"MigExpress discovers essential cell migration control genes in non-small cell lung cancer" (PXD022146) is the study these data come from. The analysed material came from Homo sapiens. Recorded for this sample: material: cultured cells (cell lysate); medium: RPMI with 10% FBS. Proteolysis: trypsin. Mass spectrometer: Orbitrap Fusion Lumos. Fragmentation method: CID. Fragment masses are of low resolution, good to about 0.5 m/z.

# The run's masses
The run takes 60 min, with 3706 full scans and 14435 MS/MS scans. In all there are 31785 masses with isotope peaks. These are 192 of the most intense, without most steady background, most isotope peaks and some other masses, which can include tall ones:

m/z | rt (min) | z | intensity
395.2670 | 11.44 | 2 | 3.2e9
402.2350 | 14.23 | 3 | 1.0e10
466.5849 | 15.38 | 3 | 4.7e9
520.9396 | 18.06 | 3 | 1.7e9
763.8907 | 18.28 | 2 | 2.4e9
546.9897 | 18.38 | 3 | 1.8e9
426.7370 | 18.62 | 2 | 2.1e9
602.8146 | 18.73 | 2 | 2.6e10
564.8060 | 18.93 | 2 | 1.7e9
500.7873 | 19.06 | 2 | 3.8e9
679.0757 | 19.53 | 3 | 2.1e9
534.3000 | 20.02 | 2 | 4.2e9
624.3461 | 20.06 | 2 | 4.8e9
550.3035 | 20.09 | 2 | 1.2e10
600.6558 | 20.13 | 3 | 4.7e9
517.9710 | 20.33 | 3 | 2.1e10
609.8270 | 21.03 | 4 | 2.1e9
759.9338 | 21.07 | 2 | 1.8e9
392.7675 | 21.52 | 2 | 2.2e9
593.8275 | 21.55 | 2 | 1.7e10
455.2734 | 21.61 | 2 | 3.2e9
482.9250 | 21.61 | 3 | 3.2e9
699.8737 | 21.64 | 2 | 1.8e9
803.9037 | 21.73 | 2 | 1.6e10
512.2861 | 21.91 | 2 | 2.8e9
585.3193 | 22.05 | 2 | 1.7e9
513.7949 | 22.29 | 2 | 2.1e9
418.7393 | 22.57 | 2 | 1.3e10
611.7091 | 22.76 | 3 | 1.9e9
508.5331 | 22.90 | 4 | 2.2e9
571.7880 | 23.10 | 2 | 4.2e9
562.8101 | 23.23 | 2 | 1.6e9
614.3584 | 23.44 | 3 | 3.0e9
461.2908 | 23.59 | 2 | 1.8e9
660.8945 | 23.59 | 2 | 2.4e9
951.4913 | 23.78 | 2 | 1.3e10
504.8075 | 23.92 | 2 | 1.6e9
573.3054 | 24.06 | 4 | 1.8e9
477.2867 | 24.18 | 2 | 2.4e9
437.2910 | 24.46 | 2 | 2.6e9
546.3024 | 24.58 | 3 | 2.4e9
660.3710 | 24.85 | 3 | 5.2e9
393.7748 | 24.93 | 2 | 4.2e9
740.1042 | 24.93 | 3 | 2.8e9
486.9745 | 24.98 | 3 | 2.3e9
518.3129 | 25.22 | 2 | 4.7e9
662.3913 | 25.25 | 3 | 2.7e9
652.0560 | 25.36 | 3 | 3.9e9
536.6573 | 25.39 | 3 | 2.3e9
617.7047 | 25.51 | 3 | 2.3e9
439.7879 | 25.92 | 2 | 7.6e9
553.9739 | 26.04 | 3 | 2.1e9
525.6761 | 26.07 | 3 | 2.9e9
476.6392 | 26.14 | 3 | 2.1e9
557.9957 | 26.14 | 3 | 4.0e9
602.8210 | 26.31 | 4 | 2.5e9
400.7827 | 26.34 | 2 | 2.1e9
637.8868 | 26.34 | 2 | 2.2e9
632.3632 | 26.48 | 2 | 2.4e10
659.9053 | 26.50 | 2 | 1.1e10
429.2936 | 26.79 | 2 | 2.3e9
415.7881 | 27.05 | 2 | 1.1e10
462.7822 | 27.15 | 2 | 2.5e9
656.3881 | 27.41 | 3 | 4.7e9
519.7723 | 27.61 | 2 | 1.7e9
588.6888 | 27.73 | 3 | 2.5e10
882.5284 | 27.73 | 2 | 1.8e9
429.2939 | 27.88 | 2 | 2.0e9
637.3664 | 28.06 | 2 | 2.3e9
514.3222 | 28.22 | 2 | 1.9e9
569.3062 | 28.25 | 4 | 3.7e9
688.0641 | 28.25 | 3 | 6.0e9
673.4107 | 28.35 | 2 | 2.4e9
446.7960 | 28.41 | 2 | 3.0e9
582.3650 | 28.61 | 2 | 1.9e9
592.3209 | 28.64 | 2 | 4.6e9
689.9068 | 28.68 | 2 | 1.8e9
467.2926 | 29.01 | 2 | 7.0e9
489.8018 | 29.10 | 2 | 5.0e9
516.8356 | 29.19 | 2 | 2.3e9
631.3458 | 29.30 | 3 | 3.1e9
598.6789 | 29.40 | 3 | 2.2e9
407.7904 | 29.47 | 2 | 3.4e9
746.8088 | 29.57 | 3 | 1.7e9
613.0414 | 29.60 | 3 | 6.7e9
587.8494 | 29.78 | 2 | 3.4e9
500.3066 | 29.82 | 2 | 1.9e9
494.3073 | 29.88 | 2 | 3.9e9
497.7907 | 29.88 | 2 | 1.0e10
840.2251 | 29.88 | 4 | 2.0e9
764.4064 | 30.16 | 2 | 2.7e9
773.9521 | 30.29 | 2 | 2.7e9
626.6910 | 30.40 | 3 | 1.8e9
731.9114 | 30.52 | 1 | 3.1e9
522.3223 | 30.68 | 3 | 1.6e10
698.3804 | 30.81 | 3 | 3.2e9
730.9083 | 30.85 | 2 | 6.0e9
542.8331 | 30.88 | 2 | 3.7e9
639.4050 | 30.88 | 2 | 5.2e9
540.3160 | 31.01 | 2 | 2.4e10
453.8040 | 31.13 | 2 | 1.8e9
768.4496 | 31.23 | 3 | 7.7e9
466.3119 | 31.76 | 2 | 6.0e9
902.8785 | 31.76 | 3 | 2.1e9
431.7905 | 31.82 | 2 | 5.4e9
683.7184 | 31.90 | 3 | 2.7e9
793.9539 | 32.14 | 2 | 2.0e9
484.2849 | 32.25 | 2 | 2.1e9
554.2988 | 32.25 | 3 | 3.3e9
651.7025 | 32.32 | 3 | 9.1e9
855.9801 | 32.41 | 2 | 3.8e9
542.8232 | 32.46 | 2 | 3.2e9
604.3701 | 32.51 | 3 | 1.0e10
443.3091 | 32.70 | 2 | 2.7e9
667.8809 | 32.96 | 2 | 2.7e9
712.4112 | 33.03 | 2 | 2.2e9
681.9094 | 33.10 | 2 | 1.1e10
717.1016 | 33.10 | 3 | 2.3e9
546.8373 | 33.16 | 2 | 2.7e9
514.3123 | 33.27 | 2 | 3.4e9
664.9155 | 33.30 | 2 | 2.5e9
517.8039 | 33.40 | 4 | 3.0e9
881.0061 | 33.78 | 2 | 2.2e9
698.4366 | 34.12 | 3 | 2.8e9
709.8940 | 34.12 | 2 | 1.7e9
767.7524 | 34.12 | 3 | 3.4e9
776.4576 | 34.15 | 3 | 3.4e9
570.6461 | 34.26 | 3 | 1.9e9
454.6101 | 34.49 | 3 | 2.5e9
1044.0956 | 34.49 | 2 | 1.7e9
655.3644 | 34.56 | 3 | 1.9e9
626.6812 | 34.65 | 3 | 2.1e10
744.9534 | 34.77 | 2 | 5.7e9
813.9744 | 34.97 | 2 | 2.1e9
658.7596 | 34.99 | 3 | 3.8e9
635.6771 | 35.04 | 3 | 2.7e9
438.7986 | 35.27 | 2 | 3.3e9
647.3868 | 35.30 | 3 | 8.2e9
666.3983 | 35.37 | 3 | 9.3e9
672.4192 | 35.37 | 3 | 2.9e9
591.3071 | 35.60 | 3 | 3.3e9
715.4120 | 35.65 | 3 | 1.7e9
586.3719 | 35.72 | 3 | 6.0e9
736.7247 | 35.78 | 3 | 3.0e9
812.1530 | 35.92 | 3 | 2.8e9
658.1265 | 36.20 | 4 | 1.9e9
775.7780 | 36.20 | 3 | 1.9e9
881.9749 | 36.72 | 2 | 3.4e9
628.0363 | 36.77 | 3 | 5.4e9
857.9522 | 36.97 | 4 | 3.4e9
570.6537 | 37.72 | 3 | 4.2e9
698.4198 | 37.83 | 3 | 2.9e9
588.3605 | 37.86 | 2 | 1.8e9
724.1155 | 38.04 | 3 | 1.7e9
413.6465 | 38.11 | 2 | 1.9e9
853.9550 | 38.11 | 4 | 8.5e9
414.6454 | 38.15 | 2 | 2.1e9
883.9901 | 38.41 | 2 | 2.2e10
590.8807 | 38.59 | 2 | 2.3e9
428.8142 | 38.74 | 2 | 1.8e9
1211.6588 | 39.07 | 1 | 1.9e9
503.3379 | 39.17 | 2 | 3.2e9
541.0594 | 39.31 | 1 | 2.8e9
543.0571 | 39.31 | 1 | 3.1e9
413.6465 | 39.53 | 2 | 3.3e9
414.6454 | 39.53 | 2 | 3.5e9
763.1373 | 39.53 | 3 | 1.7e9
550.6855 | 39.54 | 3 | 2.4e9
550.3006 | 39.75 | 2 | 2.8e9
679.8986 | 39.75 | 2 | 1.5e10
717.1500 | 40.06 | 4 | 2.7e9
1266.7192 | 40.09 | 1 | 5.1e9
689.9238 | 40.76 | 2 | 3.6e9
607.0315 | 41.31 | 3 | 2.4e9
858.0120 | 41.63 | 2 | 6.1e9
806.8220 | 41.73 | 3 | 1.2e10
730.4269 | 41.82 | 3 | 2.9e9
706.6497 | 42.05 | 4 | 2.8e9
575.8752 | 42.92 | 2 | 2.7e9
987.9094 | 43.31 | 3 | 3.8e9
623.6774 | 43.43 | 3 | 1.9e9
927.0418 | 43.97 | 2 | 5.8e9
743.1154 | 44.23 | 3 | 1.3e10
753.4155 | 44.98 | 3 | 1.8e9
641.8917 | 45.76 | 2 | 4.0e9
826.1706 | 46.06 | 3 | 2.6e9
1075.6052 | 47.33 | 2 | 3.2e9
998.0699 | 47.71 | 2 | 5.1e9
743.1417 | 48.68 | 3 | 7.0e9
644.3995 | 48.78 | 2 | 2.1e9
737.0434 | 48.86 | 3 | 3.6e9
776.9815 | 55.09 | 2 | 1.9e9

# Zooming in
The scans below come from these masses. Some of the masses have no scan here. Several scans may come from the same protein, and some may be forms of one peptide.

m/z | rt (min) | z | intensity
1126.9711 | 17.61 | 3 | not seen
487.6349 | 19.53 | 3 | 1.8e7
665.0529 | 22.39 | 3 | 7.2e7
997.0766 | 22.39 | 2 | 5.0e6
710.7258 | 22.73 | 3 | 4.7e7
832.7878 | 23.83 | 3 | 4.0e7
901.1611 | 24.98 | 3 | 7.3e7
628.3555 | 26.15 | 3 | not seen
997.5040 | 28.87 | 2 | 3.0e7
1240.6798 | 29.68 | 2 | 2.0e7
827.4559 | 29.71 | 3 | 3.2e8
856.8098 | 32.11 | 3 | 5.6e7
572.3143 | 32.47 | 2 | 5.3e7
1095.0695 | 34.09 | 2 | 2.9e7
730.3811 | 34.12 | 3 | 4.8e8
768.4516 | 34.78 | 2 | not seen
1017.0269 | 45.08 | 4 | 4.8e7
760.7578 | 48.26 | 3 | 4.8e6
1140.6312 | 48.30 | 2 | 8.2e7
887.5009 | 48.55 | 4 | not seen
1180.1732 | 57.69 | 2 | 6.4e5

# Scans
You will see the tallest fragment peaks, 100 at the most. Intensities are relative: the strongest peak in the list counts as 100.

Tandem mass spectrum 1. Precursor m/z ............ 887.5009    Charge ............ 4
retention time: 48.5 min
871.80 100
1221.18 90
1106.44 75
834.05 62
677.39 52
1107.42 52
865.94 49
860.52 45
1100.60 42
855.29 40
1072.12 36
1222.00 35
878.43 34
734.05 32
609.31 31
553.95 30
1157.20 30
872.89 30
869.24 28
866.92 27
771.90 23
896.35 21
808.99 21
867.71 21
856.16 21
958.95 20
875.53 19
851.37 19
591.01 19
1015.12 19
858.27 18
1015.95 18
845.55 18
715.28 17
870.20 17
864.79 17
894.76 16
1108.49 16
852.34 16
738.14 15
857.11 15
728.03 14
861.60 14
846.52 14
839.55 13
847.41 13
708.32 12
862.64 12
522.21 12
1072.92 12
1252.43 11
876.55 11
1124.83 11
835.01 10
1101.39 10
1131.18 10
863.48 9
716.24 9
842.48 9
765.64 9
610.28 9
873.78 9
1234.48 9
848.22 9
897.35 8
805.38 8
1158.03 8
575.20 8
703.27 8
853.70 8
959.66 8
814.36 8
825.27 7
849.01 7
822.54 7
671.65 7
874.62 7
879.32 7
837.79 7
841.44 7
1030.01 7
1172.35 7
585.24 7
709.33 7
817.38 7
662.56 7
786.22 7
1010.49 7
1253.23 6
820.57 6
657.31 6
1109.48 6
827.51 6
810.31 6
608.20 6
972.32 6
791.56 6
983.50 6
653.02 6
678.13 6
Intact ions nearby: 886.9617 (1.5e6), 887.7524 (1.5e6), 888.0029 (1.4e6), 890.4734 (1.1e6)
First choice: (tmt)-LELGNDWDSATK(tmt)QLLGLQPISTVSPLHR
Confidence: very high
Protein: Protein mono-ADP-ribosyltransferase PARP4 (PARP4, Q9UKK3)
Assigned peaks:
m/z 522.21: y4
m/z 553.95: y10 2+
m/z 585.24: b3
m/z 609.31: y5
m/z 610.28: y5 isotope
m/z 708.32: y6
m/z 709.33: y6 isotope
m/z 896.35: y8
m/z 897.35: y8 isotope
m/z 958.95: b13 2+
m/z 1072.12: b15 2+
m/z 1100.60: b16 2+
m/z 1106.44: y10
m/z 1107.42: y10 isotope
m/z 1157.20: b17 2+
m/z 1172.35: b8
m/z 1221.18: b18 2+
m/z 1234.48: y11

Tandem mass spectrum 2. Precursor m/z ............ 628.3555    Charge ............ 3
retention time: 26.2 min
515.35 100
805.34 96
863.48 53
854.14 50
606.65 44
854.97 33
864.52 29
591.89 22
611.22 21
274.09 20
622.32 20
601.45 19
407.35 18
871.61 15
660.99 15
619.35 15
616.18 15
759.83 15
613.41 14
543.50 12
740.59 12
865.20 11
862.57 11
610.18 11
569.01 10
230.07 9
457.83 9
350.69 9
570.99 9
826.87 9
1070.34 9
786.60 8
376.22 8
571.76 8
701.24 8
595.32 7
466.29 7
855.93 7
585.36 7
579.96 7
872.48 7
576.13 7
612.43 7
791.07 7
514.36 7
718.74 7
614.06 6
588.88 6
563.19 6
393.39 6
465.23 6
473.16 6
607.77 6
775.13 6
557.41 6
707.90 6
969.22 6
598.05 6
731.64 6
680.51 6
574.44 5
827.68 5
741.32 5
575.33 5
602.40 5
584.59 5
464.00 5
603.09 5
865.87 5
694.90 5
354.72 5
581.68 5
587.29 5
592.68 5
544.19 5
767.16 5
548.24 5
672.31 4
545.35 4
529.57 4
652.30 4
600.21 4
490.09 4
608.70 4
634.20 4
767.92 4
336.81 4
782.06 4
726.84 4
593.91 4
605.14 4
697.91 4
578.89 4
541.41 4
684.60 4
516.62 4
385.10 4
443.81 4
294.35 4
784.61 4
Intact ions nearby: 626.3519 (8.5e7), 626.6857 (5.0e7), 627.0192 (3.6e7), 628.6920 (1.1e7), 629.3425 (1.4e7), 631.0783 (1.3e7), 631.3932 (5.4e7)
First choice: (tmt)-K(tmt)LLTDGYAC(cam)EVR
Confidence: very high
Protein: NF-kappa-B-repressing factor (NKRF, O15226)
Assigned peaks:
m/z 274.09: y2
m/z 350.69: b2 2+
m/z 407.35: b3 2+
m/z 457.83: b4 2+
m/z 515.35: b5 2+
m/z 563.19: y4
m/z 587.29: b1
m/z 622.32: precursor-H2O 3+
m/z 634.20: y5
m/z 660.99: b8 2+
m/z 805.34: b10 2+
m/z 854.14: y7
m/z 1070.34: y9

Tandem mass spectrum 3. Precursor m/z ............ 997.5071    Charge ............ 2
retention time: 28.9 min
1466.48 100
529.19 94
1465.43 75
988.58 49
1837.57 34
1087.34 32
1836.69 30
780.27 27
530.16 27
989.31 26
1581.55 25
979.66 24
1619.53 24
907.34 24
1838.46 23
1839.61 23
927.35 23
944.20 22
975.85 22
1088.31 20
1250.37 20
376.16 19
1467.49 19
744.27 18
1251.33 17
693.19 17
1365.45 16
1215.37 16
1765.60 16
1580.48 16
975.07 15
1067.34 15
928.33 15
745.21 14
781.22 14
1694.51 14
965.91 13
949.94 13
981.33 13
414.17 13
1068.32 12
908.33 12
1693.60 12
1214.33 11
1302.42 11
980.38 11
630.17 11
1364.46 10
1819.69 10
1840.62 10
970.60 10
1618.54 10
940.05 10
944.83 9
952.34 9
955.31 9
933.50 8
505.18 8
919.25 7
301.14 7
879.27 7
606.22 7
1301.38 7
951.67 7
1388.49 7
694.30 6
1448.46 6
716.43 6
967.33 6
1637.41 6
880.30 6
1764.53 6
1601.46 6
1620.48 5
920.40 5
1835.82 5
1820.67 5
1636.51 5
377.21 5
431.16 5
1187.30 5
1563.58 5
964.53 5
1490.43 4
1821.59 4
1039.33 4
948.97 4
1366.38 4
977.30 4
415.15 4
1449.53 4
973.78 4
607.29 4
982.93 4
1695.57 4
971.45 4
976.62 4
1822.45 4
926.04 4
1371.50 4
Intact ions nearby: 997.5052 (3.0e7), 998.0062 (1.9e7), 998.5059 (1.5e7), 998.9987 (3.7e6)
First choice: (tmt)-ALDTNYC(cam)FSSTEK(tmt)
Confidence: very high
Protein: Transforming growth factor beta-1 proprotein (TGFB1, P01137)
Assigned peaks:
m/z 301.14: b1
m/z 376.16: y1
m/z 377.21: y1 isotope
m/z 414.17: b2
m/z 415.15: b2 isotope
m/z 505.18: y2
m/z 529.19: b3
m/z 530.16: b3 isotope
m/z 606.22: y3
m/z 630.17: b4
m/z 693.19: y4
m/z 694.30: y4 isotope
m/z 744.27: b5
m/z 780.27: y5
m/z 781.22: y5 isotope
m/z 879.27: a6
m/z 907.34: b6
m/z 908.33: b6 isotope
m/z 927.35: y6
m/z 928.33: y6 isotope
m/z 988.58: precursor-H2O 2+
m/z 1039.33: a7
m/z 1067.34: b7
m/z 1068.32: b7 isotope
m/z 1087.34: y7
m/z 1088.31: y7 isotope
m/z 1214.33: b8
m/z 1250.37: y8
m/z 1251.33: y8 isotope
m/z 1301.38: b9
m/z 1364.46: y9
m/z 1371.50: b10-NH3
m/z 1388.49: b10
m/z 1448.46: y10-NH3
m/z 1449.53: y10-NH3 isotope
m/z 1465.43: y10
m/z 1563.58: y11-NH3
m/z 1580.48: y11
m/z 1618.54: b12
m/z 1693.60: y12
m/z 1694.51: y12 isotope

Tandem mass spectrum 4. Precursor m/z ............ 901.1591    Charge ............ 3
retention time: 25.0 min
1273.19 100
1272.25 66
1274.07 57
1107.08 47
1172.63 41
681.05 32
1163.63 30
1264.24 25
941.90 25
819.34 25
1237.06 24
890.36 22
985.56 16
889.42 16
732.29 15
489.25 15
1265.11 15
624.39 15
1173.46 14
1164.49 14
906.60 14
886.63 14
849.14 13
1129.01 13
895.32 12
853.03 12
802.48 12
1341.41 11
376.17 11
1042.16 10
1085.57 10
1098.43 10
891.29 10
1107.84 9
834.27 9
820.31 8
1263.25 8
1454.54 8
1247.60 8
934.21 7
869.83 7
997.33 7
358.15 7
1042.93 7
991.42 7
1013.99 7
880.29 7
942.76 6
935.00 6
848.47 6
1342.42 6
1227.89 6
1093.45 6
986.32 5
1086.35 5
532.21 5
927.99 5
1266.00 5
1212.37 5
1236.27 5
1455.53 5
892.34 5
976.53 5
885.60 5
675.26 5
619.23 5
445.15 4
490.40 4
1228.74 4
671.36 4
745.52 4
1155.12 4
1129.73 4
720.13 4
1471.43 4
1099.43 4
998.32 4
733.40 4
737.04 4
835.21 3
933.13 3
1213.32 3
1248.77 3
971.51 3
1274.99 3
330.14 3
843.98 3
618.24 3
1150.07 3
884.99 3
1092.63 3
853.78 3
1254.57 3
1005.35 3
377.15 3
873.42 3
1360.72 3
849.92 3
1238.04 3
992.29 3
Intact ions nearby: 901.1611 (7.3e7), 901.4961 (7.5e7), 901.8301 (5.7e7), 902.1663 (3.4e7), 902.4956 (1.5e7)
First choice: (tmt)-QSSSTNYTNELK(tmt)ASGGEIK(tmt)
Confidence: very high
Protein: LIM domain and actin-binding protein 1 (LIMA1, Q9UHB6)
Assigned peaks:
m/z 330.14: a1
m/z 376.17: y1
m/z 377.15: y1 isotope
m/z 445.15: b2
m/z 489.25: y2
m/z 490.40: y2 isotope
m/z 532.21: b3
m/z 618.24: y3
m/z 619.23: b4
m/z 624.39: y8 2+
m/z 675.26: y4
m/z 681.05: y9 2+
m/z 720.13: b5
m/z 732.29: y5
m/z 733.40: y5 isotope
m/z 745.52: y10 2+
m/z 802.48: y11 2+
m/z 819.34: y6
m/z 820.31: y6 isotope
m/z 834.27: b6
m/z 835.21: b6 isotope
m/z 853.03: y12 2+
m/z 873.42: y7-NH3
m/z 890.36: y7
m/z 891.29: y7 isotope
m/z 895.32: precursor-H2O 3+
m/z 906.60: b12 2+
m/z 941.90: b13 2+
m/z 985.56: b14 2+
m/z 991.42: y14 2+
m/z 997.33: b7
m/z 998.32: b7 isotope
m/z 1013.99: b15 2+
m/z 1042.16: y15 2+
m/z 1085.57: y16 2+
m/z 1098.43: b8
m/z 1099.43: b8 isotope
m/z 1107.08: b17 2+
m/z 1129.01: y17 2+
m/z 1163.63: b18 2+
m/z 1172.63: y18 2+
m/z 1212.37: b9
m/z 1213.32: b9 isotope
m/z 1247.60: y8
m/z 1248.77: y8 isotope
m/z 1341.41: b10
m/z 1342.42: b10 isotope
m/z 1360.72: y9
m/z 1454.54: b11
m/z 1455.53: b11 isotope

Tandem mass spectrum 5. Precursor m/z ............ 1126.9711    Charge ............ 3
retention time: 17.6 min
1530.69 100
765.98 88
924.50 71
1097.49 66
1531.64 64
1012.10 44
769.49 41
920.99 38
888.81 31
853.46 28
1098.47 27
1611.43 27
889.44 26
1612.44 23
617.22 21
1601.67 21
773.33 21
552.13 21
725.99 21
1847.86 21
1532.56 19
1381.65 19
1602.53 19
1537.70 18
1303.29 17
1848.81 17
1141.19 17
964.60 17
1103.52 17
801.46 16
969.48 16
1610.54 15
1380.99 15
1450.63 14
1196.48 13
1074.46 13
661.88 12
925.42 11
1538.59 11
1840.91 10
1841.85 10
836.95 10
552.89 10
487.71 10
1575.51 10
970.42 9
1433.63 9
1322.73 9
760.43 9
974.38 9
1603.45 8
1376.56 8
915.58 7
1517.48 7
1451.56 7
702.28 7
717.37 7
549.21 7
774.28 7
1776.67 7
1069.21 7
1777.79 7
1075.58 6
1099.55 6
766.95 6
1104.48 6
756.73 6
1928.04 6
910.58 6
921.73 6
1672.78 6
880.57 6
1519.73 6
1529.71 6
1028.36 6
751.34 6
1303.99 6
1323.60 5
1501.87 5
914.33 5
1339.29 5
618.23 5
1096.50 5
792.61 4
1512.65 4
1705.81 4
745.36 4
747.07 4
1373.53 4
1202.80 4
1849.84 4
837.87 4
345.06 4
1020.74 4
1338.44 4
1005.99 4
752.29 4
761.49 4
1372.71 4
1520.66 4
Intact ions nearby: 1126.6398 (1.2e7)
First choice: (tmt)-DK(tmt)APVQPQQSPAAAPGGTDEK(tmt)PSGK(tmt) selected as M+1
Confidence: very high
Protein: 26S proteasome non-ATPase regulatory subunit 2 (PSMD2, Q13200)
Assigned peaks:
m/z 345.06: b1
m/z 487.71: y5 2+
m/z 549.21: b6 2+
m/z 552.13: y6 2+ or y13-H2O 3+
m/z 617.22: y4
m/z 618.23: y4 isotope
m/z 661.88: b8 2+
m/z 702.28: b2
m/z 725.99: b9 2+
m/z 745.36: a3
m/z 765.98: y11 2+
m/z 769.49: b10 2+
m/z 773.33: b3
m/z 774.28: b3 isotope
m/z 801.46: y12 2+
m/z 836.95: y13 2+ or y21 3+
m/z 853.46: b12 2+
m/z 888.81: b13 2+
m/z 920.99: y15 2+
m/z 924.50: b14 2+
m/z 964.60: y16 2+
m/z 969.48: b5
m/z 970.42: b5 isotope
m/z 974.38: y5
m/z 1012.10: y24 3+
m/z 1028.36: y17 2+
m/z 1097.49: b6
m/z 1098.47: b6 isotope
m/z 1103.52: y6
m/z 1104.48: y6 isotope
m/z 1141.19: y19 2+
m/z 1196.48: y20-NH3 2+ or y20-H2O 2+
m/z 1303.29: y22 2+
m/z 1322.73: b8
m/z 1323.60: b8 isotope
m/z 1376.56: y9
m/z 1381.65: b21 2+
m/z 1433.63: y10
m/z 1450.63: b9
m/z 1451.56: b9 isotope
m/z 1501.87: b24 2+
m/z 1512.65: y11-H2O
m/z 1517.48: y24 2+
m/z 1519.73: b10-H2O
m/z 1530.69: y11
m/z 1531.64: y11 isotope
m/z 1537.70: b10
m/z 1538.59: b10 isotope
m/z 1601.67: y12
m/z 1602.53: y12 isotope
m/z 1672.78: y13
m/z 1705.81: b12
m/z 1840.91: y15
m/z 1841.85: y15 isotope
m/z 1847.86: b14
m/z 1848.81: b14 isotope

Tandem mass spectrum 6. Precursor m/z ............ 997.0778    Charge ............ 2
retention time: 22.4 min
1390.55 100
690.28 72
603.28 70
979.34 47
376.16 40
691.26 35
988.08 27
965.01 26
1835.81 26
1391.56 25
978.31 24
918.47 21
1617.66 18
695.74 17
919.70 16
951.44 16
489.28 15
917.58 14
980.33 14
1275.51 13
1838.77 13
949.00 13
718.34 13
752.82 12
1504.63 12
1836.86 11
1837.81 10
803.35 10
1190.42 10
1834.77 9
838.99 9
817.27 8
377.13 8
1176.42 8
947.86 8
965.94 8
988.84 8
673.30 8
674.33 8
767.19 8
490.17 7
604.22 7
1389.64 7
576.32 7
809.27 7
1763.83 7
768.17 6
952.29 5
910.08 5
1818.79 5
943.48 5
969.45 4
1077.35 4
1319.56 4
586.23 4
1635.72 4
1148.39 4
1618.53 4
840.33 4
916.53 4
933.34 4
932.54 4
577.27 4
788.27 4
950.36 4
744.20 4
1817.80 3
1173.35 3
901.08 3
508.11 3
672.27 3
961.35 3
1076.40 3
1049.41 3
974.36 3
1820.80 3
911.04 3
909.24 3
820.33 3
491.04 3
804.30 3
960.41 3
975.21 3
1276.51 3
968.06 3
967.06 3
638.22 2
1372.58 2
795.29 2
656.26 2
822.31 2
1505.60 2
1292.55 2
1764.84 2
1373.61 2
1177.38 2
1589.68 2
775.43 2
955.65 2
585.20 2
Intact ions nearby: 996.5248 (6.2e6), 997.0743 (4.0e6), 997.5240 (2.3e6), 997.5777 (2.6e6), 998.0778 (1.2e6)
First choice: (tmt)-SK(tmt)ENC(cam)VVDNIK(tmt)
Confidence: very high
Protein: DNA-directed RNA polymerase I subunit RPA2 (POLR1B, Q9H9Y6)
Assigned peaks:
m/z 376.16: y1
m/z 377.13: y1 isotope
m/z 489.28: y2
m/z 585.20: y3-H2O
m/z 586.23: y3-NH3
m/z 603.28: y3
m/z 604.22: y3 isotope
m/z 656.26: b2-H2O
m/z 674.33: b2
m/z 695.74: b8 2+
m/z 718.34: y4
m/z 752.82: b9 2+
m/z 775.43: a3
m/z 803.35: b3
m/z 804.30: b3 isotope
m/z 817.27: y5
m/z 838.99: y10 2+
m/z 916.53: y6
m/z 917.58: b4
m/z 988.08: precursor-H2O 2+
m/z 1076.40: y7
m/z 1077.35: b5
m/z 1176.42: b6
m/z 1177.38: b6 isotope
m/z 1190.42: y8
m/z 1275.51: b7
m/z 1276.51: b7 isotope
m/z 1319.56: y9
m/z 1372.58: b8-H2O
m/z 1390.55: b8
m/z 1391.56: b8 isotope
m/z 1504.63: b9
m/z 1505.60: b9 isotope
m/z 1617.66: b10
m/z 1618.53: b10 isotope

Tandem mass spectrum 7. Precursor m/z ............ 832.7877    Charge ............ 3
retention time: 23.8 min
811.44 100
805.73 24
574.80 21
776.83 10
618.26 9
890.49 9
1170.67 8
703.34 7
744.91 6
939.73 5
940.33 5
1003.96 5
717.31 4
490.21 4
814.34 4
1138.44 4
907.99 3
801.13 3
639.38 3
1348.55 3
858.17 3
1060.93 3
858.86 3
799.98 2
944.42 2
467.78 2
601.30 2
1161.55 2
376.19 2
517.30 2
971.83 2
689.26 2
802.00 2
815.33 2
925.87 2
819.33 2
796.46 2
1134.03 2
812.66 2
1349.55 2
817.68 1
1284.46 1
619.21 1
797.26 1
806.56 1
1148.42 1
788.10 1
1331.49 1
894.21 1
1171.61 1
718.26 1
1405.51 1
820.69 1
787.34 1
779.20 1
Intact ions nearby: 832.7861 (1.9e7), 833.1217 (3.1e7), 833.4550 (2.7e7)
First choice: (tmt)-SMK(tmt)EVDEQM(ox)LNVQNK(tmt)
Confidence: very high
Protein: Tubulin beta-4B chain (TUBB4B, P68371) (or a close relative)
Assigned peaks:
m/z 467.78: b4 2+
m/z 490.21: y2
m/z 574.80: b6 2+
m/z 618.26: y3
m/z 619.21: y3 isotope
m/z 639.38: b7 2+
m/z 703.34: b8 2+
m/z 717.31: y4
m/z 718.26: y4 isotope
m/z 776.83: b9 2+
m/z 814.34: y5-NH3
m/z 815.33: y5-NH3 isotope
m/z 890.49: b11 2+
m/z 939.73: b12 2+
m/z 944.42: y6
m/z 1003.96: b13 2+
m/z 1060.93: b14 2+
m/z 1348.55: y9
m/z 1349.55: y9 isotope

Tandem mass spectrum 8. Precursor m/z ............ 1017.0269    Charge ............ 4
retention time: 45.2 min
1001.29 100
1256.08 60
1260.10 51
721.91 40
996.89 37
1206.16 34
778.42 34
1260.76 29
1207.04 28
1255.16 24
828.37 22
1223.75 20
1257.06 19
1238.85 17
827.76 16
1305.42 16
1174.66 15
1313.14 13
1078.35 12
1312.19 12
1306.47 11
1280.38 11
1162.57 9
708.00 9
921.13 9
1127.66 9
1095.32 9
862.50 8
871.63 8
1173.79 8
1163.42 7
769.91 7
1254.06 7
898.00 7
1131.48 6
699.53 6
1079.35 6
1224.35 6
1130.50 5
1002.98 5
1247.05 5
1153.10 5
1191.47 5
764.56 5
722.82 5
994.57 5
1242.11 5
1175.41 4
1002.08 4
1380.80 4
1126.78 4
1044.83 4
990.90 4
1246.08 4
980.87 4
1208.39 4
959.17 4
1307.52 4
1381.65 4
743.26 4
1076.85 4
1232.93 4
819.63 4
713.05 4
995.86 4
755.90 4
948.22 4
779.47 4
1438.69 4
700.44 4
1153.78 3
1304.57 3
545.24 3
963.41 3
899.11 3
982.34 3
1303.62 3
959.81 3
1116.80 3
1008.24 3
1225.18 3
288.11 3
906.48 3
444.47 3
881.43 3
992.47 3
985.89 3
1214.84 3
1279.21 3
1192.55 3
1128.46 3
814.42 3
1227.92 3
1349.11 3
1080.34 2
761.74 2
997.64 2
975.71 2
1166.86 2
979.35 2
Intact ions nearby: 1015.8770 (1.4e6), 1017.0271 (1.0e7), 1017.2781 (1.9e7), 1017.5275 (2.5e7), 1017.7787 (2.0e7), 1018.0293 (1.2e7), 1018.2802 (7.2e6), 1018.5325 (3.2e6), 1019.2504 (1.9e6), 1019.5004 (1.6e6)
First choice: (tmt)-LTTPTYGDLNHLVSATM(ox)SGVTTC(cam)LRFPGQLNADLR
Confidence: very high
Protein: Tubulin beta-4B chain (TUBB4B, P68371) (or a close relative)
Assigned peaks:
m/z 288.11: y2
m/z 545.24: b3
m/z 721.91: b11 2+
m/z 778.42: b12 2+
m/z 828.37: b13 2+
m/z 906.48: b6
m/z 921.13: y25 3+
m/z 963.41: b7
m/z 996.89: y27 3+
m/z 1002.98: y18 2+
m/z 1078.35: b8
m/z 1079.35: b8 isotope
m/z 1130.50: y10
m/z 1162.57: y21 2+
m/z 1174.66: y32 3+ or b9-NH3
m/z 1206.16: y22 2+
m/z 1256.08: y23 2+
m/z 1260.10: b33 3+
m/z 1312.19: y24 2+
m/z 1380.80: y25 2+

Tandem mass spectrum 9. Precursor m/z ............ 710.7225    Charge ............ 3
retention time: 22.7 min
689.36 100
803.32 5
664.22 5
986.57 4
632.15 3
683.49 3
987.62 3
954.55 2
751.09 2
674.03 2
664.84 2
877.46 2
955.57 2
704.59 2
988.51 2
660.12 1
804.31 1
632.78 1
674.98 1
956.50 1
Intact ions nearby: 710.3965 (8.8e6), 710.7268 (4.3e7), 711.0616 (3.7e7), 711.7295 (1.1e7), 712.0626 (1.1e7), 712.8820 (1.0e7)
First choice: (tmt)-M(ox)MFEK(tmt)GEPTQTK(tmt)
Confidence: moderate
Could also be: (tmt)-MM(ox)FEK(tmt)GEPTQTK(tmt) (very low)
Protein: LIM domain and actin-binding protein 1 (LIMA1, Q9UHB6), if the peptide is right
Assigned peaks (top candidate):
m/z 674.03: y8 2+
m/z 689.36: y4-NH3

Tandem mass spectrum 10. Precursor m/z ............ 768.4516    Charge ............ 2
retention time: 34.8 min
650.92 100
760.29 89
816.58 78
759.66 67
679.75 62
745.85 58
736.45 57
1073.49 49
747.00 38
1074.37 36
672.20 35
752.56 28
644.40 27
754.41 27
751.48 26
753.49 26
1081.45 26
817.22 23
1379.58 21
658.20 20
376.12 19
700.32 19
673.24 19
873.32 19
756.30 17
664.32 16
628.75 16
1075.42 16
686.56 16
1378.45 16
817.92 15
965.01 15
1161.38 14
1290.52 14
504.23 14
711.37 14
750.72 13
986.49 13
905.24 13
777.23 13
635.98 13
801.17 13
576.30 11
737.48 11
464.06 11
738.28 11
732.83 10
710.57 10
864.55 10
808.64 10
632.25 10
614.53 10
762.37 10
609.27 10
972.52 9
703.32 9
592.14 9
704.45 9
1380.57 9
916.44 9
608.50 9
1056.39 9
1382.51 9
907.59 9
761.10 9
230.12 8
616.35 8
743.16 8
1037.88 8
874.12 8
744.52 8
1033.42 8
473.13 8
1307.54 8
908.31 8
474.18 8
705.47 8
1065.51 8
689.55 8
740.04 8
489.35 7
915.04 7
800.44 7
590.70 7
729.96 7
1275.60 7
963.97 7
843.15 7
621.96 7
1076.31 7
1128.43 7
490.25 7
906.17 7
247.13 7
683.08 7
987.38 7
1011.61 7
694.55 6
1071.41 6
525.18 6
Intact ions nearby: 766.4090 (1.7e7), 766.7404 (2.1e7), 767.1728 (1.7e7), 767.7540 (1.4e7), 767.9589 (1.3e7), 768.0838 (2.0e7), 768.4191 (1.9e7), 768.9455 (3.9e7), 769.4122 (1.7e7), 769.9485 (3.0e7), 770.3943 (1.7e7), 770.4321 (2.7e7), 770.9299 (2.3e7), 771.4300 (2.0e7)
First choice: no confident match

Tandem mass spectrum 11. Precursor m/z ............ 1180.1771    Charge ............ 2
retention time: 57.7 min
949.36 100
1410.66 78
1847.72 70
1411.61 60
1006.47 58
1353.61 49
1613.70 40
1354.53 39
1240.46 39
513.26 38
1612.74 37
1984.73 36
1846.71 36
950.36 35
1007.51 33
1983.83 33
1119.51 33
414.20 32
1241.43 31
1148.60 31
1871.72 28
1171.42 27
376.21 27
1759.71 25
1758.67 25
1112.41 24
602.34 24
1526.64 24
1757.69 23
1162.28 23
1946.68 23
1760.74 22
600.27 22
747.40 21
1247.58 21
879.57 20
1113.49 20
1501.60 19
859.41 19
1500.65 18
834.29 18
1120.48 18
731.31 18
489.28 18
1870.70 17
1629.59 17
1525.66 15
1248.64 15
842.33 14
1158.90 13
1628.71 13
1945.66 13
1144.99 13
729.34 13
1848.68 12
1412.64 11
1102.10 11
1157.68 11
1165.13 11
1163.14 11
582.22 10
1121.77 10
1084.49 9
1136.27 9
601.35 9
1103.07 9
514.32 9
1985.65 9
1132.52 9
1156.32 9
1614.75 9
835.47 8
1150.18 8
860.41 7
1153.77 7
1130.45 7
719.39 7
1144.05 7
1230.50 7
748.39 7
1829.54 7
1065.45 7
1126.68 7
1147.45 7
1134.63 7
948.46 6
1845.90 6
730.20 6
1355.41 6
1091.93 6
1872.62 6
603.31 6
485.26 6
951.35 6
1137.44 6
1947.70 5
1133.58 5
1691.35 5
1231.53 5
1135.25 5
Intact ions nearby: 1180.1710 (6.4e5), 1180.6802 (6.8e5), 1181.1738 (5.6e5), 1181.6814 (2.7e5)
First choice: (tmt)-ALVSFSDYQIFQELIK(tmt)
Confidence: very high
Protein: DNA-directed RNA polymerase I subunit RPA2 (POLR1B, Q9H9Y6)
Assigned peaks:
m/z 376.21: y1
m/z 414.20: b2
m/z 485.26: a3
m/z 489.28: y2
m/z 513.26: b3
m/z 514.32: b3 isotope
m/z 582.22: b4-H2O
m/z 600.27: b4
m/z 601.35: b4 isotope
m/z 602.34: y3
m/z 603.31: y3 isotope
m/z 719.39: a5
m/z 729.34: b5-H2O
m/z 730.20: b5-H2O isotope
m/z 731.31: y4
m/z 747.40: b5
m/z 748.39: b5 isotope
m/z 834.29: b6
m/z 835.47: b6 isotope
m/z 842.33: y5-NH3
m/z 859.41: y5
m/z 860.41: y5 isotope
m/z 949.36: b7
m/z 950.36: b7 isotope
m/z 1006.47: y6
m/z 1007.51: y6 isotope
m/z 1084.49: a8
m/z 1112.41: b8
m/z 1113.49: b8 isotope
m/z 1119.51: y7
m/z 1120.48: y7 isotope
m/z 1230.50: y8-NH3
m/z 1231.53: y8-NH3 isotope
m/z 1240.46: b9
m/z 1241.43: b9 isotope
m/z 1247.58: y8
m/z 1248.64: y8 isotope
m/z 1353.61: b10
m/z 1354.53: b10 isotope
m/z 1410.66: y9
m/z 1411.61: y9 isotope
m/z 1500.65: b11
m/z 1501.60: b11 isotope
m/z 1525.66: y10
m/z 1612.74: y11
m/z 1613.70: y11 isotope
m/z 1628.71: b12
m/z 1757.69: b13
m/z 1758.67: b13 isotope
m/z 1846.71: y13
m/z 1870.70: b14
m/z 1983.83: b15
m/z 1984.73: b15 isotope

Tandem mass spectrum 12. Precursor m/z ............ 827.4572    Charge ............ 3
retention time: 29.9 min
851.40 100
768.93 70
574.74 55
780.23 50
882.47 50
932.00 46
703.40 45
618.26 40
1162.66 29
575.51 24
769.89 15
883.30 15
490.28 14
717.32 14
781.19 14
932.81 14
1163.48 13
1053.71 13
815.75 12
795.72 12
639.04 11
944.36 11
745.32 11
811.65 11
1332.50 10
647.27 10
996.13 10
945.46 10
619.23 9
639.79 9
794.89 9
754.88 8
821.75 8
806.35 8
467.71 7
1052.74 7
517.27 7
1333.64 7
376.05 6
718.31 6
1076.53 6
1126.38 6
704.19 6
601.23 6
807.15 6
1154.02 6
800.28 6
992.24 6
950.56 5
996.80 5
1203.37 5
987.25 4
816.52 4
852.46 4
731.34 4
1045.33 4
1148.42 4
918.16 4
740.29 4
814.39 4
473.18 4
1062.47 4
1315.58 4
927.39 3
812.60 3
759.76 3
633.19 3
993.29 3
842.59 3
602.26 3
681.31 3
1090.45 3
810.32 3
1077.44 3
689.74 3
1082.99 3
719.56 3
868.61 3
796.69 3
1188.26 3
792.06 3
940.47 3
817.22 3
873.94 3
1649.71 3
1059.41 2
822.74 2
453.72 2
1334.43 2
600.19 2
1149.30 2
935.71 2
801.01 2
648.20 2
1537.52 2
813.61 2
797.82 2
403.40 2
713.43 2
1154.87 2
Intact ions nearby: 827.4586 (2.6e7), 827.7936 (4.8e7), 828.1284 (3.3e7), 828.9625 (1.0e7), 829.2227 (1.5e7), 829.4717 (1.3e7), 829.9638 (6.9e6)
Relative to scan 7, this peptide measures about 15.99 Da lighter. The peaks in common include scan 7's b6 2+, b7 2+, b8 2+, y2, y3, y4 and y6. Moved by the same mass, divided by the ion's charge: that scan's b9 2+ to 768.93, b11 2+ to 882.47, b12 2+ to 932.00, b13 2+ to 996.13, y9 to 1332.50.
First choice: (tmt)-SMK(tmt)EVDEQMLNVQNK(tmt)
Confidence: very high
Protein: Tubulin beta-4B chain (TUBB4B, P68371) (or a close relative)
Assigned peaks:
m/z 376.05: y1
m/z 490.28: y2
m/z 574.74: b6 2+
m/z 601.23: y3-NH3
m/z 618.26: y3
m/z 619.23: y3 isotope
m/z 639.04: b7 2+
m/z 703.40: b8 2+
m/z 717.32: y4
m/z 718.31: y4 isotope
m/z 768.93: b9 2+
m/z 814.39: y5-NH3
m/z 821.75: precursor-H2O 3+
m/z 882.47: b11 2+
m/z 932.00: b12 2+
m/z 944.36: y6
m/z 996.13: b13 2+
m/z 1148.42: b6
m/z 1149.30: b6 isotope
m/z 1332.50: y9
m/z 1333.64: y9 isotope
m/z 1649.71: b10

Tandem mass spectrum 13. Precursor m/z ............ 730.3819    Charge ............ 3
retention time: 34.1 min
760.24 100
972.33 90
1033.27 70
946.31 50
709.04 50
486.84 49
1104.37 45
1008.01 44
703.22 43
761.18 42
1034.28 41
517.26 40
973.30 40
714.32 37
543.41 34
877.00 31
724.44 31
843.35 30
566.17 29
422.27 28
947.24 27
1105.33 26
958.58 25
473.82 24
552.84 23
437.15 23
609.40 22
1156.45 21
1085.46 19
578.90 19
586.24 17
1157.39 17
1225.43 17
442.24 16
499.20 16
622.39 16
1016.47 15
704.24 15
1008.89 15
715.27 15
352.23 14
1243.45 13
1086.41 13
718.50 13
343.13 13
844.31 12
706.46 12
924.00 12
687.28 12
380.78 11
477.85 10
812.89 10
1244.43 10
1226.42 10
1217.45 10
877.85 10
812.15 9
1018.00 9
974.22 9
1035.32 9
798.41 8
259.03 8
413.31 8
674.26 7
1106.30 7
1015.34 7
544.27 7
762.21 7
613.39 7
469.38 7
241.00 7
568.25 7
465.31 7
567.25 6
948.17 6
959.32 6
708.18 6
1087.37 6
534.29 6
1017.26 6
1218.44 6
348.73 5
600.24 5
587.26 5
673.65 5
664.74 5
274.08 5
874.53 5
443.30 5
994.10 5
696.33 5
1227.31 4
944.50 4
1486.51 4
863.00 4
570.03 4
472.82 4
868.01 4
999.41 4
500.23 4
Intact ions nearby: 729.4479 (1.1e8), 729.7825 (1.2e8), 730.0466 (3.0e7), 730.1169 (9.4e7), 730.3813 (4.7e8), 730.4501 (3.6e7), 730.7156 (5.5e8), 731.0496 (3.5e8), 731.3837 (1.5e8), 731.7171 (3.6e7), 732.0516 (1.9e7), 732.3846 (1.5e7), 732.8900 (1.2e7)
First choice: (tmt)-LVGSQEELASWGHEYVR
Confidence: very high
Protein: 26S proteasome non-ATPase regulatory subunit 2 (PSMD2, Q13200)
Assigned peaks:
m/z 274.08: y2
m/z 343.13: b1
m/z 352.23: y5 2+
m/z 380.78: y6 2+
m/z 422.27: b6 2+
m/z 437.15: y3
m/z 442.24: b2
m/z 443.30: b2 isotope
m/z 473.82: y7 2+
m/z 499.20: b3
m/z 500.23: b3 isotope
m/z 517.26: y8 2+
m/z 534.29: b8-H2O 2+
m/z 543.41: b8 2+
m/z 552.84: y9 2+
m/z 566.17: y4
m/z 567.25: y4 isotope
m/z 568.25: b4-H2O
m/z 578.90: b9 2+
m/z 586.24: b4
m/z 587.26: b4 isotope
m/z 600.24: y10-H2O 2+
m/z 609.40: y10 2+
m/z 613.39: b10-H2O 2+
m/z 622.39: b10 2+
m/z 664.74: y11-H2O 2+
m/z 673.65: y11 2+
m/z 696.33: b5-H2O
m/z 703.22: y5
m/z 704.24: y5 isotope
m/z 706.46: b11-H2O 2+
m/z 714.32: b5
m/z 724.44: precursor-H2O 3+
m/z 760.24: y6
m/z 761.18: y6 isotope
m/z 812.89: b13 2+
m/z 843.35: b6
m/z 844.31: b6 isotope
m/z 874.53: y15 2+
m/z 877.00: b14 2+
m/z 924.00: y16 2+
m/z 946.31: y7
m/z 947.24: y7 isotope
m/z 958.58: b15 2+
m/z 972.33: b7
m/z 973.30: b7 isotope
m/z 1008.01: b16 2+
m/z 1015.34: y8-H2O
m/z 1033.27: y8
m/z 1034.28: y8 isotope
m/z 1085.46: b8
m/z 1086.41: b8 isotope
m/z 1104.37: y9
m/z 1105.33: y9 isotope
m/z 1156.45: b9
m/z 1157.39: b9 isotope
m/z 1217.45: y10
m/z 1218.44: y10 isotope
m/z 1243.45: b10
m/z 1244.43: b10 isotope
m/z 1486.51: b12

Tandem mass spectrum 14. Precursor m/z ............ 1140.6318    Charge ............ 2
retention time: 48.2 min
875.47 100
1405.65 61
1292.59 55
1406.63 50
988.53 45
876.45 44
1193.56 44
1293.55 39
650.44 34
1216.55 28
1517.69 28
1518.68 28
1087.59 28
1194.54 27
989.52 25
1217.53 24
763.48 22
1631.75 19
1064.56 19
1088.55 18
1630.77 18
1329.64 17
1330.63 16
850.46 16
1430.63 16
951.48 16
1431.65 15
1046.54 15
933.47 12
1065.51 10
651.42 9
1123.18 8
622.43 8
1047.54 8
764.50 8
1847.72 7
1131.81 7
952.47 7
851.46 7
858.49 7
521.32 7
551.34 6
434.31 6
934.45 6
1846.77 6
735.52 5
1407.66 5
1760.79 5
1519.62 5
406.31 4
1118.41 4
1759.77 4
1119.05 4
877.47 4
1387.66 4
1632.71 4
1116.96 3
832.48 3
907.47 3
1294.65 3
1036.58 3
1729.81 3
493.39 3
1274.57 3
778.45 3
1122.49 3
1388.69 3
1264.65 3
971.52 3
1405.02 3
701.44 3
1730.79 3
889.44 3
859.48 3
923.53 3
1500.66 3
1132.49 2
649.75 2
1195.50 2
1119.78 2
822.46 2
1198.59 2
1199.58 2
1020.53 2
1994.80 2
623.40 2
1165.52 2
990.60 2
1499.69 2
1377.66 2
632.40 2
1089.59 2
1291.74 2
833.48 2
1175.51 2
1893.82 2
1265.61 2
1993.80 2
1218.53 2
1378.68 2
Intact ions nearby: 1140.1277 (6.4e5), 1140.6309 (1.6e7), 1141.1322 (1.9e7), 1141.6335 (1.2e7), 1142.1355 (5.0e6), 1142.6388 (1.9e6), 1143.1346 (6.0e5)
First choice: (tmt)-GFSELSTLEVLPQVYNVR
Confidence: very high
Protein: tRNA (adenine(58)-N(1))-methyltransferase catalytic subunit TRMT61A (TRMT61A, Q96FX7)
Assigned peaks:
m/z 406.31: a2
m/z 434.31: b2
m/z 493.39: a3
m/z 521.32: b3
m/z 551.34: y4
m/z 622.43: a4
m/z 650.44: y5 or b4
m/z 763.48: b5
m/z 764.50: b5 isotope
m/z 778.45: y6
m/z 822.46: a6
m/z 832.48: b6-H2O
m/z 833.48: b6-H2O isotope
m/z 850.46: b6
m/z 851.46: b6 isotope
m/z 858.49: y7-NH3
m/z 859.48: y7-NH3 isotope
m/z 875.47: y7
m/z 876.45: y7 isotope
m/z 923.53: a7
m/z 933.47: b7-H2O
m/z 934.45: b7-H2O isotope
m/z 951.48: b7
m/z 952.47: b7 isotope
m/z 971.52: y8-NH3
m/z 988.53: y8
m/z 989.52: y8 isotope
m/z 1036.58: a8
m/z 1046.54: b8-H2O
m/z 1047.54: b8-H2O isotope
m/z 1064.56: b8
m/z 1065.51: b8 isotope
m/z 1087.59: y9
m/z 1088.55: y9 isotope
m/z 1165.52: a9
m/z 1175.51: b9-H2O
m/z 1193.56: b9
m/z 1194.54: b9 isotope
m/z 1198.59: y10-H2O
m/z 1216.55: y10
m/z 1217.53: y10 isotope
m/z 1264.65: a10
m/z 1274.57: b10-H2O
m/z 1292.59: b10
m/z 1293.55: b10 isotope
m/z 1329.64: y11
m/z 1330.63: y11 isotope
m/z 1387.66: b11-H2O
m/z 1388.69: b11-H2O isotope
m/z 1405.65: b11
m/z 1406.63: b11 isotope
m/z 1430.63: y12
m/z 1431.65: y12 isotope
m/z 1499.69: y13-H2O
m/z 1500.66: y13-NH3
m/z 1517.69: y13
m/z 1518.68: y13 isotope
m/z 1630.77: y14 or b13
m/z 1729.81: b14
m/z 1730.79: b14 isotope
m/z 1759.77: y15
m/z 1760.79: y15 isotope

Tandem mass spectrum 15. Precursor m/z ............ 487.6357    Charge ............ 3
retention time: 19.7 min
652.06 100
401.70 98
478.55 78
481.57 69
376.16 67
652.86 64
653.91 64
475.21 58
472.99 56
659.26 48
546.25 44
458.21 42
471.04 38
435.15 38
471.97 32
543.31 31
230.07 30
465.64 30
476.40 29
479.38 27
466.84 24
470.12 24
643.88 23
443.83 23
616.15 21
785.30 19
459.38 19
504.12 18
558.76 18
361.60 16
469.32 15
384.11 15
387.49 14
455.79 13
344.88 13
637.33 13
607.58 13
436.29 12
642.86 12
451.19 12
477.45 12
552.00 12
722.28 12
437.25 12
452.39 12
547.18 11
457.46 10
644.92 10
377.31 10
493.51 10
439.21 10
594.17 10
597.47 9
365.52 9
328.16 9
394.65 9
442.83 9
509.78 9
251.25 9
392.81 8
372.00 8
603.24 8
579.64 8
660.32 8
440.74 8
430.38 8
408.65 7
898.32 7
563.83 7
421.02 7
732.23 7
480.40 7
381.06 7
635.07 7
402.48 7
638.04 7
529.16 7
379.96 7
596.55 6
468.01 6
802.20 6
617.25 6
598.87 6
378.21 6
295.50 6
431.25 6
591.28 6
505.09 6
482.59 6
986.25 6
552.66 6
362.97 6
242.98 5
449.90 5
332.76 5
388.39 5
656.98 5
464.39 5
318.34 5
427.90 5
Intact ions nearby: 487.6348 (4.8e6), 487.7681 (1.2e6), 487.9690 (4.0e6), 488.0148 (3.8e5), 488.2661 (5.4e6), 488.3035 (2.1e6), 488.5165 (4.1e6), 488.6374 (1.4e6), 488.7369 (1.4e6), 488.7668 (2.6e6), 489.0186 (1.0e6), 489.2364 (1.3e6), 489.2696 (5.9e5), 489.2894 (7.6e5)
First choice: (tmt)-DRATELAVK(tmt)
Confidence: very high
Protein: NF-kappa-B-repressing factor (NKRF, O15226)
Assigned peaks:
m/z 251.25: b2 2+
m/z 376.16: y1
m/z 377.31: y1 isotope
m/z 392.81: b5-H2O 2+
m/z 394.65: y5 2+
m/z 401.70: b5 2+
m/z 458.21: b6 2+
m/z 475.21: y2
m/z 481.57: precursor-H2O 3+
m/z 543.31: b8 2+
m/z 546.25: y3
m/z 547.18: y3 isotope
m/z 558.76: y8 2+
m/z 659.26: y4
m/z 660.32: y4 isotope
m/z 802.20: b5

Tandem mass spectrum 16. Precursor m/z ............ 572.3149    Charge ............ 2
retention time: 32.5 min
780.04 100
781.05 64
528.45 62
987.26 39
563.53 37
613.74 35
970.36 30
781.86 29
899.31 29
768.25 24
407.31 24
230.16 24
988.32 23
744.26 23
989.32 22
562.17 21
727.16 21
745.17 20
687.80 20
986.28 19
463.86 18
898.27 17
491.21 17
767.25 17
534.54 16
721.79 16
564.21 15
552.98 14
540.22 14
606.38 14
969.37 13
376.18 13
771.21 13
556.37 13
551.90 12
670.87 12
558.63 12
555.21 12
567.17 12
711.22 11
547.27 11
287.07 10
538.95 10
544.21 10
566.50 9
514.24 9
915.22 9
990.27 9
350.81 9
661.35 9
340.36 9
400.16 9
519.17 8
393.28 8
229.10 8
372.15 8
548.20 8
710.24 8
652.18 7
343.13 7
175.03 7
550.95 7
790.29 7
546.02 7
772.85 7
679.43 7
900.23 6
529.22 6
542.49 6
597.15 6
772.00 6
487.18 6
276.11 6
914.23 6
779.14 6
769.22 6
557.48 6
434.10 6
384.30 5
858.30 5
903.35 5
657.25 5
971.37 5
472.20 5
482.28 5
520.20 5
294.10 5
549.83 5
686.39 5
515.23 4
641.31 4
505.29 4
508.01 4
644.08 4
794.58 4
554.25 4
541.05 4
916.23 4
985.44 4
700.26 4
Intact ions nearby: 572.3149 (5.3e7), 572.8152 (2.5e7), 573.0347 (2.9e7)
First choice: (tmt)-GIFYGMAR
Confidence: high
Protein: ATP-binding cassette sub-family C member 3 (ABCC3, O15438)
Assigned peaks:
m/z 175.03: y1
m/z 287.07: b1
m/z 372.15: a2
m/z 400.16: b2
m/z 434.10: y4
m/z 519.17: a3
m/z 547.27: b3
m/z 563.53: precursor-H2O 2+
m/z 597.15: y5
m/z 710.24: b4
m/z 727.16: y6-NH3
m/z 744.26: y6
m/z 767.25: b5
m/z 898.27: b6
m/z 969.37: b7

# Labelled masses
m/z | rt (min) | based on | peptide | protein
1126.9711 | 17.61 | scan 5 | (tmt)-DK(tmt)APVQPQQSPAAAPGGTDEK(tmt)PSGK(tmt) selected as M+1 | PSMD2
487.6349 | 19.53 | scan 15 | (tmt)-DRATELAVK(tmt) | NKRF
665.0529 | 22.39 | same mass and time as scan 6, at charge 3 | (tmt)-SK(tmt)ENC(cam)VVDNIK(tmt) | POLR1B
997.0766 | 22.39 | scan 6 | (tmt)-SK(tmt)ENC(cam)VVDNIK(tmt) | POLR1B
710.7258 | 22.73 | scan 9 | (tmt)-M(ox)MFEK(tmt)GEPTQTK(tmt) (uncertain) | LIMA1, if the peptide is right
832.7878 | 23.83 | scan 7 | (tmt)-SMK(tmt)EVDEQM(ox)LNVQNK(tmt) | TUBB4B (or a close relative)
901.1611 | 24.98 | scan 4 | (tmt)-QSSSTNYTNELK(tmt)ASGGEIK(tmt) | LIMA1
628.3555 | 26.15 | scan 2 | (tmt)-K(tmt)LLTDGYAC(cam)EVR | NKRF
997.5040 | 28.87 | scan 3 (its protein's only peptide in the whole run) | (tmt)-ALDTNYC(cam)FSSTEK(tmt) | TGFB1 (rests on one peptide)
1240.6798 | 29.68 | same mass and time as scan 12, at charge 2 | (tmt)-SMK(tmt)EVDEQMLNVQNK(tmt) | TUBB4B (or a close relative)
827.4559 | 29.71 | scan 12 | (tmt)-SMK(tmt)EVDEQMLNVQNK(tmt) | TUBB4B (or a close relative)
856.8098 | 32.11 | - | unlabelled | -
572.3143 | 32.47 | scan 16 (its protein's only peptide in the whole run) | (tmt)-GIFYGMAR | ABCC3 (rests on one peptide)
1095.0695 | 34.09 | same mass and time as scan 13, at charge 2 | (tmt)-LVGSQEELASWGHEYVR | PSMD2
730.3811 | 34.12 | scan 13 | (tmt)-LVGSQEELASWGHEYVR | PSMD2
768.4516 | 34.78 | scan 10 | unlabelled | -
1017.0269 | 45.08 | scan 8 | (tmt)-LTTPTYGDLNHLVSATM(ox)SGVTTC(cam)LRFPGQLNADLR | TUBB4B (or a close relative)
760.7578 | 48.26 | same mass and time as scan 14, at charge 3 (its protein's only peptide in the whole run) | (tmt)-GFSELSTLEVLPQVYNVR | TRMT61A (rests on one peptide)
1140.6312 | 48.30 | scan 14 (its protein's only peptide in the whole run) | (tmt)-GFSELSTLEVLPQVYNVR | TRMT61A (rests on one peptide)
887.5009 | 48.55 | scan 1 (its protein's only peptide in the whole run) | (tmt)-LELGNDWDSATK(tmt)QLLGLQPISTVSPLHR | PARP4 (rests on one peptide)
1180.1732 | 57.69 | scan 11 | (tmt)-ALVSFSDYQIFQELIK(tmt) | POLR1B

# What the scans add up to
- Scans 2 and 15: 2 peptides of NF-kappa-B-repressing factor (NKRF, O15226). These scans cover residues 234-245 and 264-272 of its 690 residues.
- Scans 5 and 13: 2 peptides of 26S proteasome non-ATPase regulatory subunit 2 (PSMD2, Q13200). These scans cover residues 7-31 and 144-160 of its 908 residues.
- Scans 6 and 11: 2 peptides of DNA-directed RNA polymerase I subunit RPA2 (POLR1B, Q9H9Y6). These scans cover residues 255-270 and 843-853 of its 1135 residues.
- Scans 7, 8 and 12: 2 peptides of Tubulin beta-4B chain (TUBB4B, P68371). These scans cover residues 217-251 and 322-336 of its 445 residues. Each could also come from a close relative.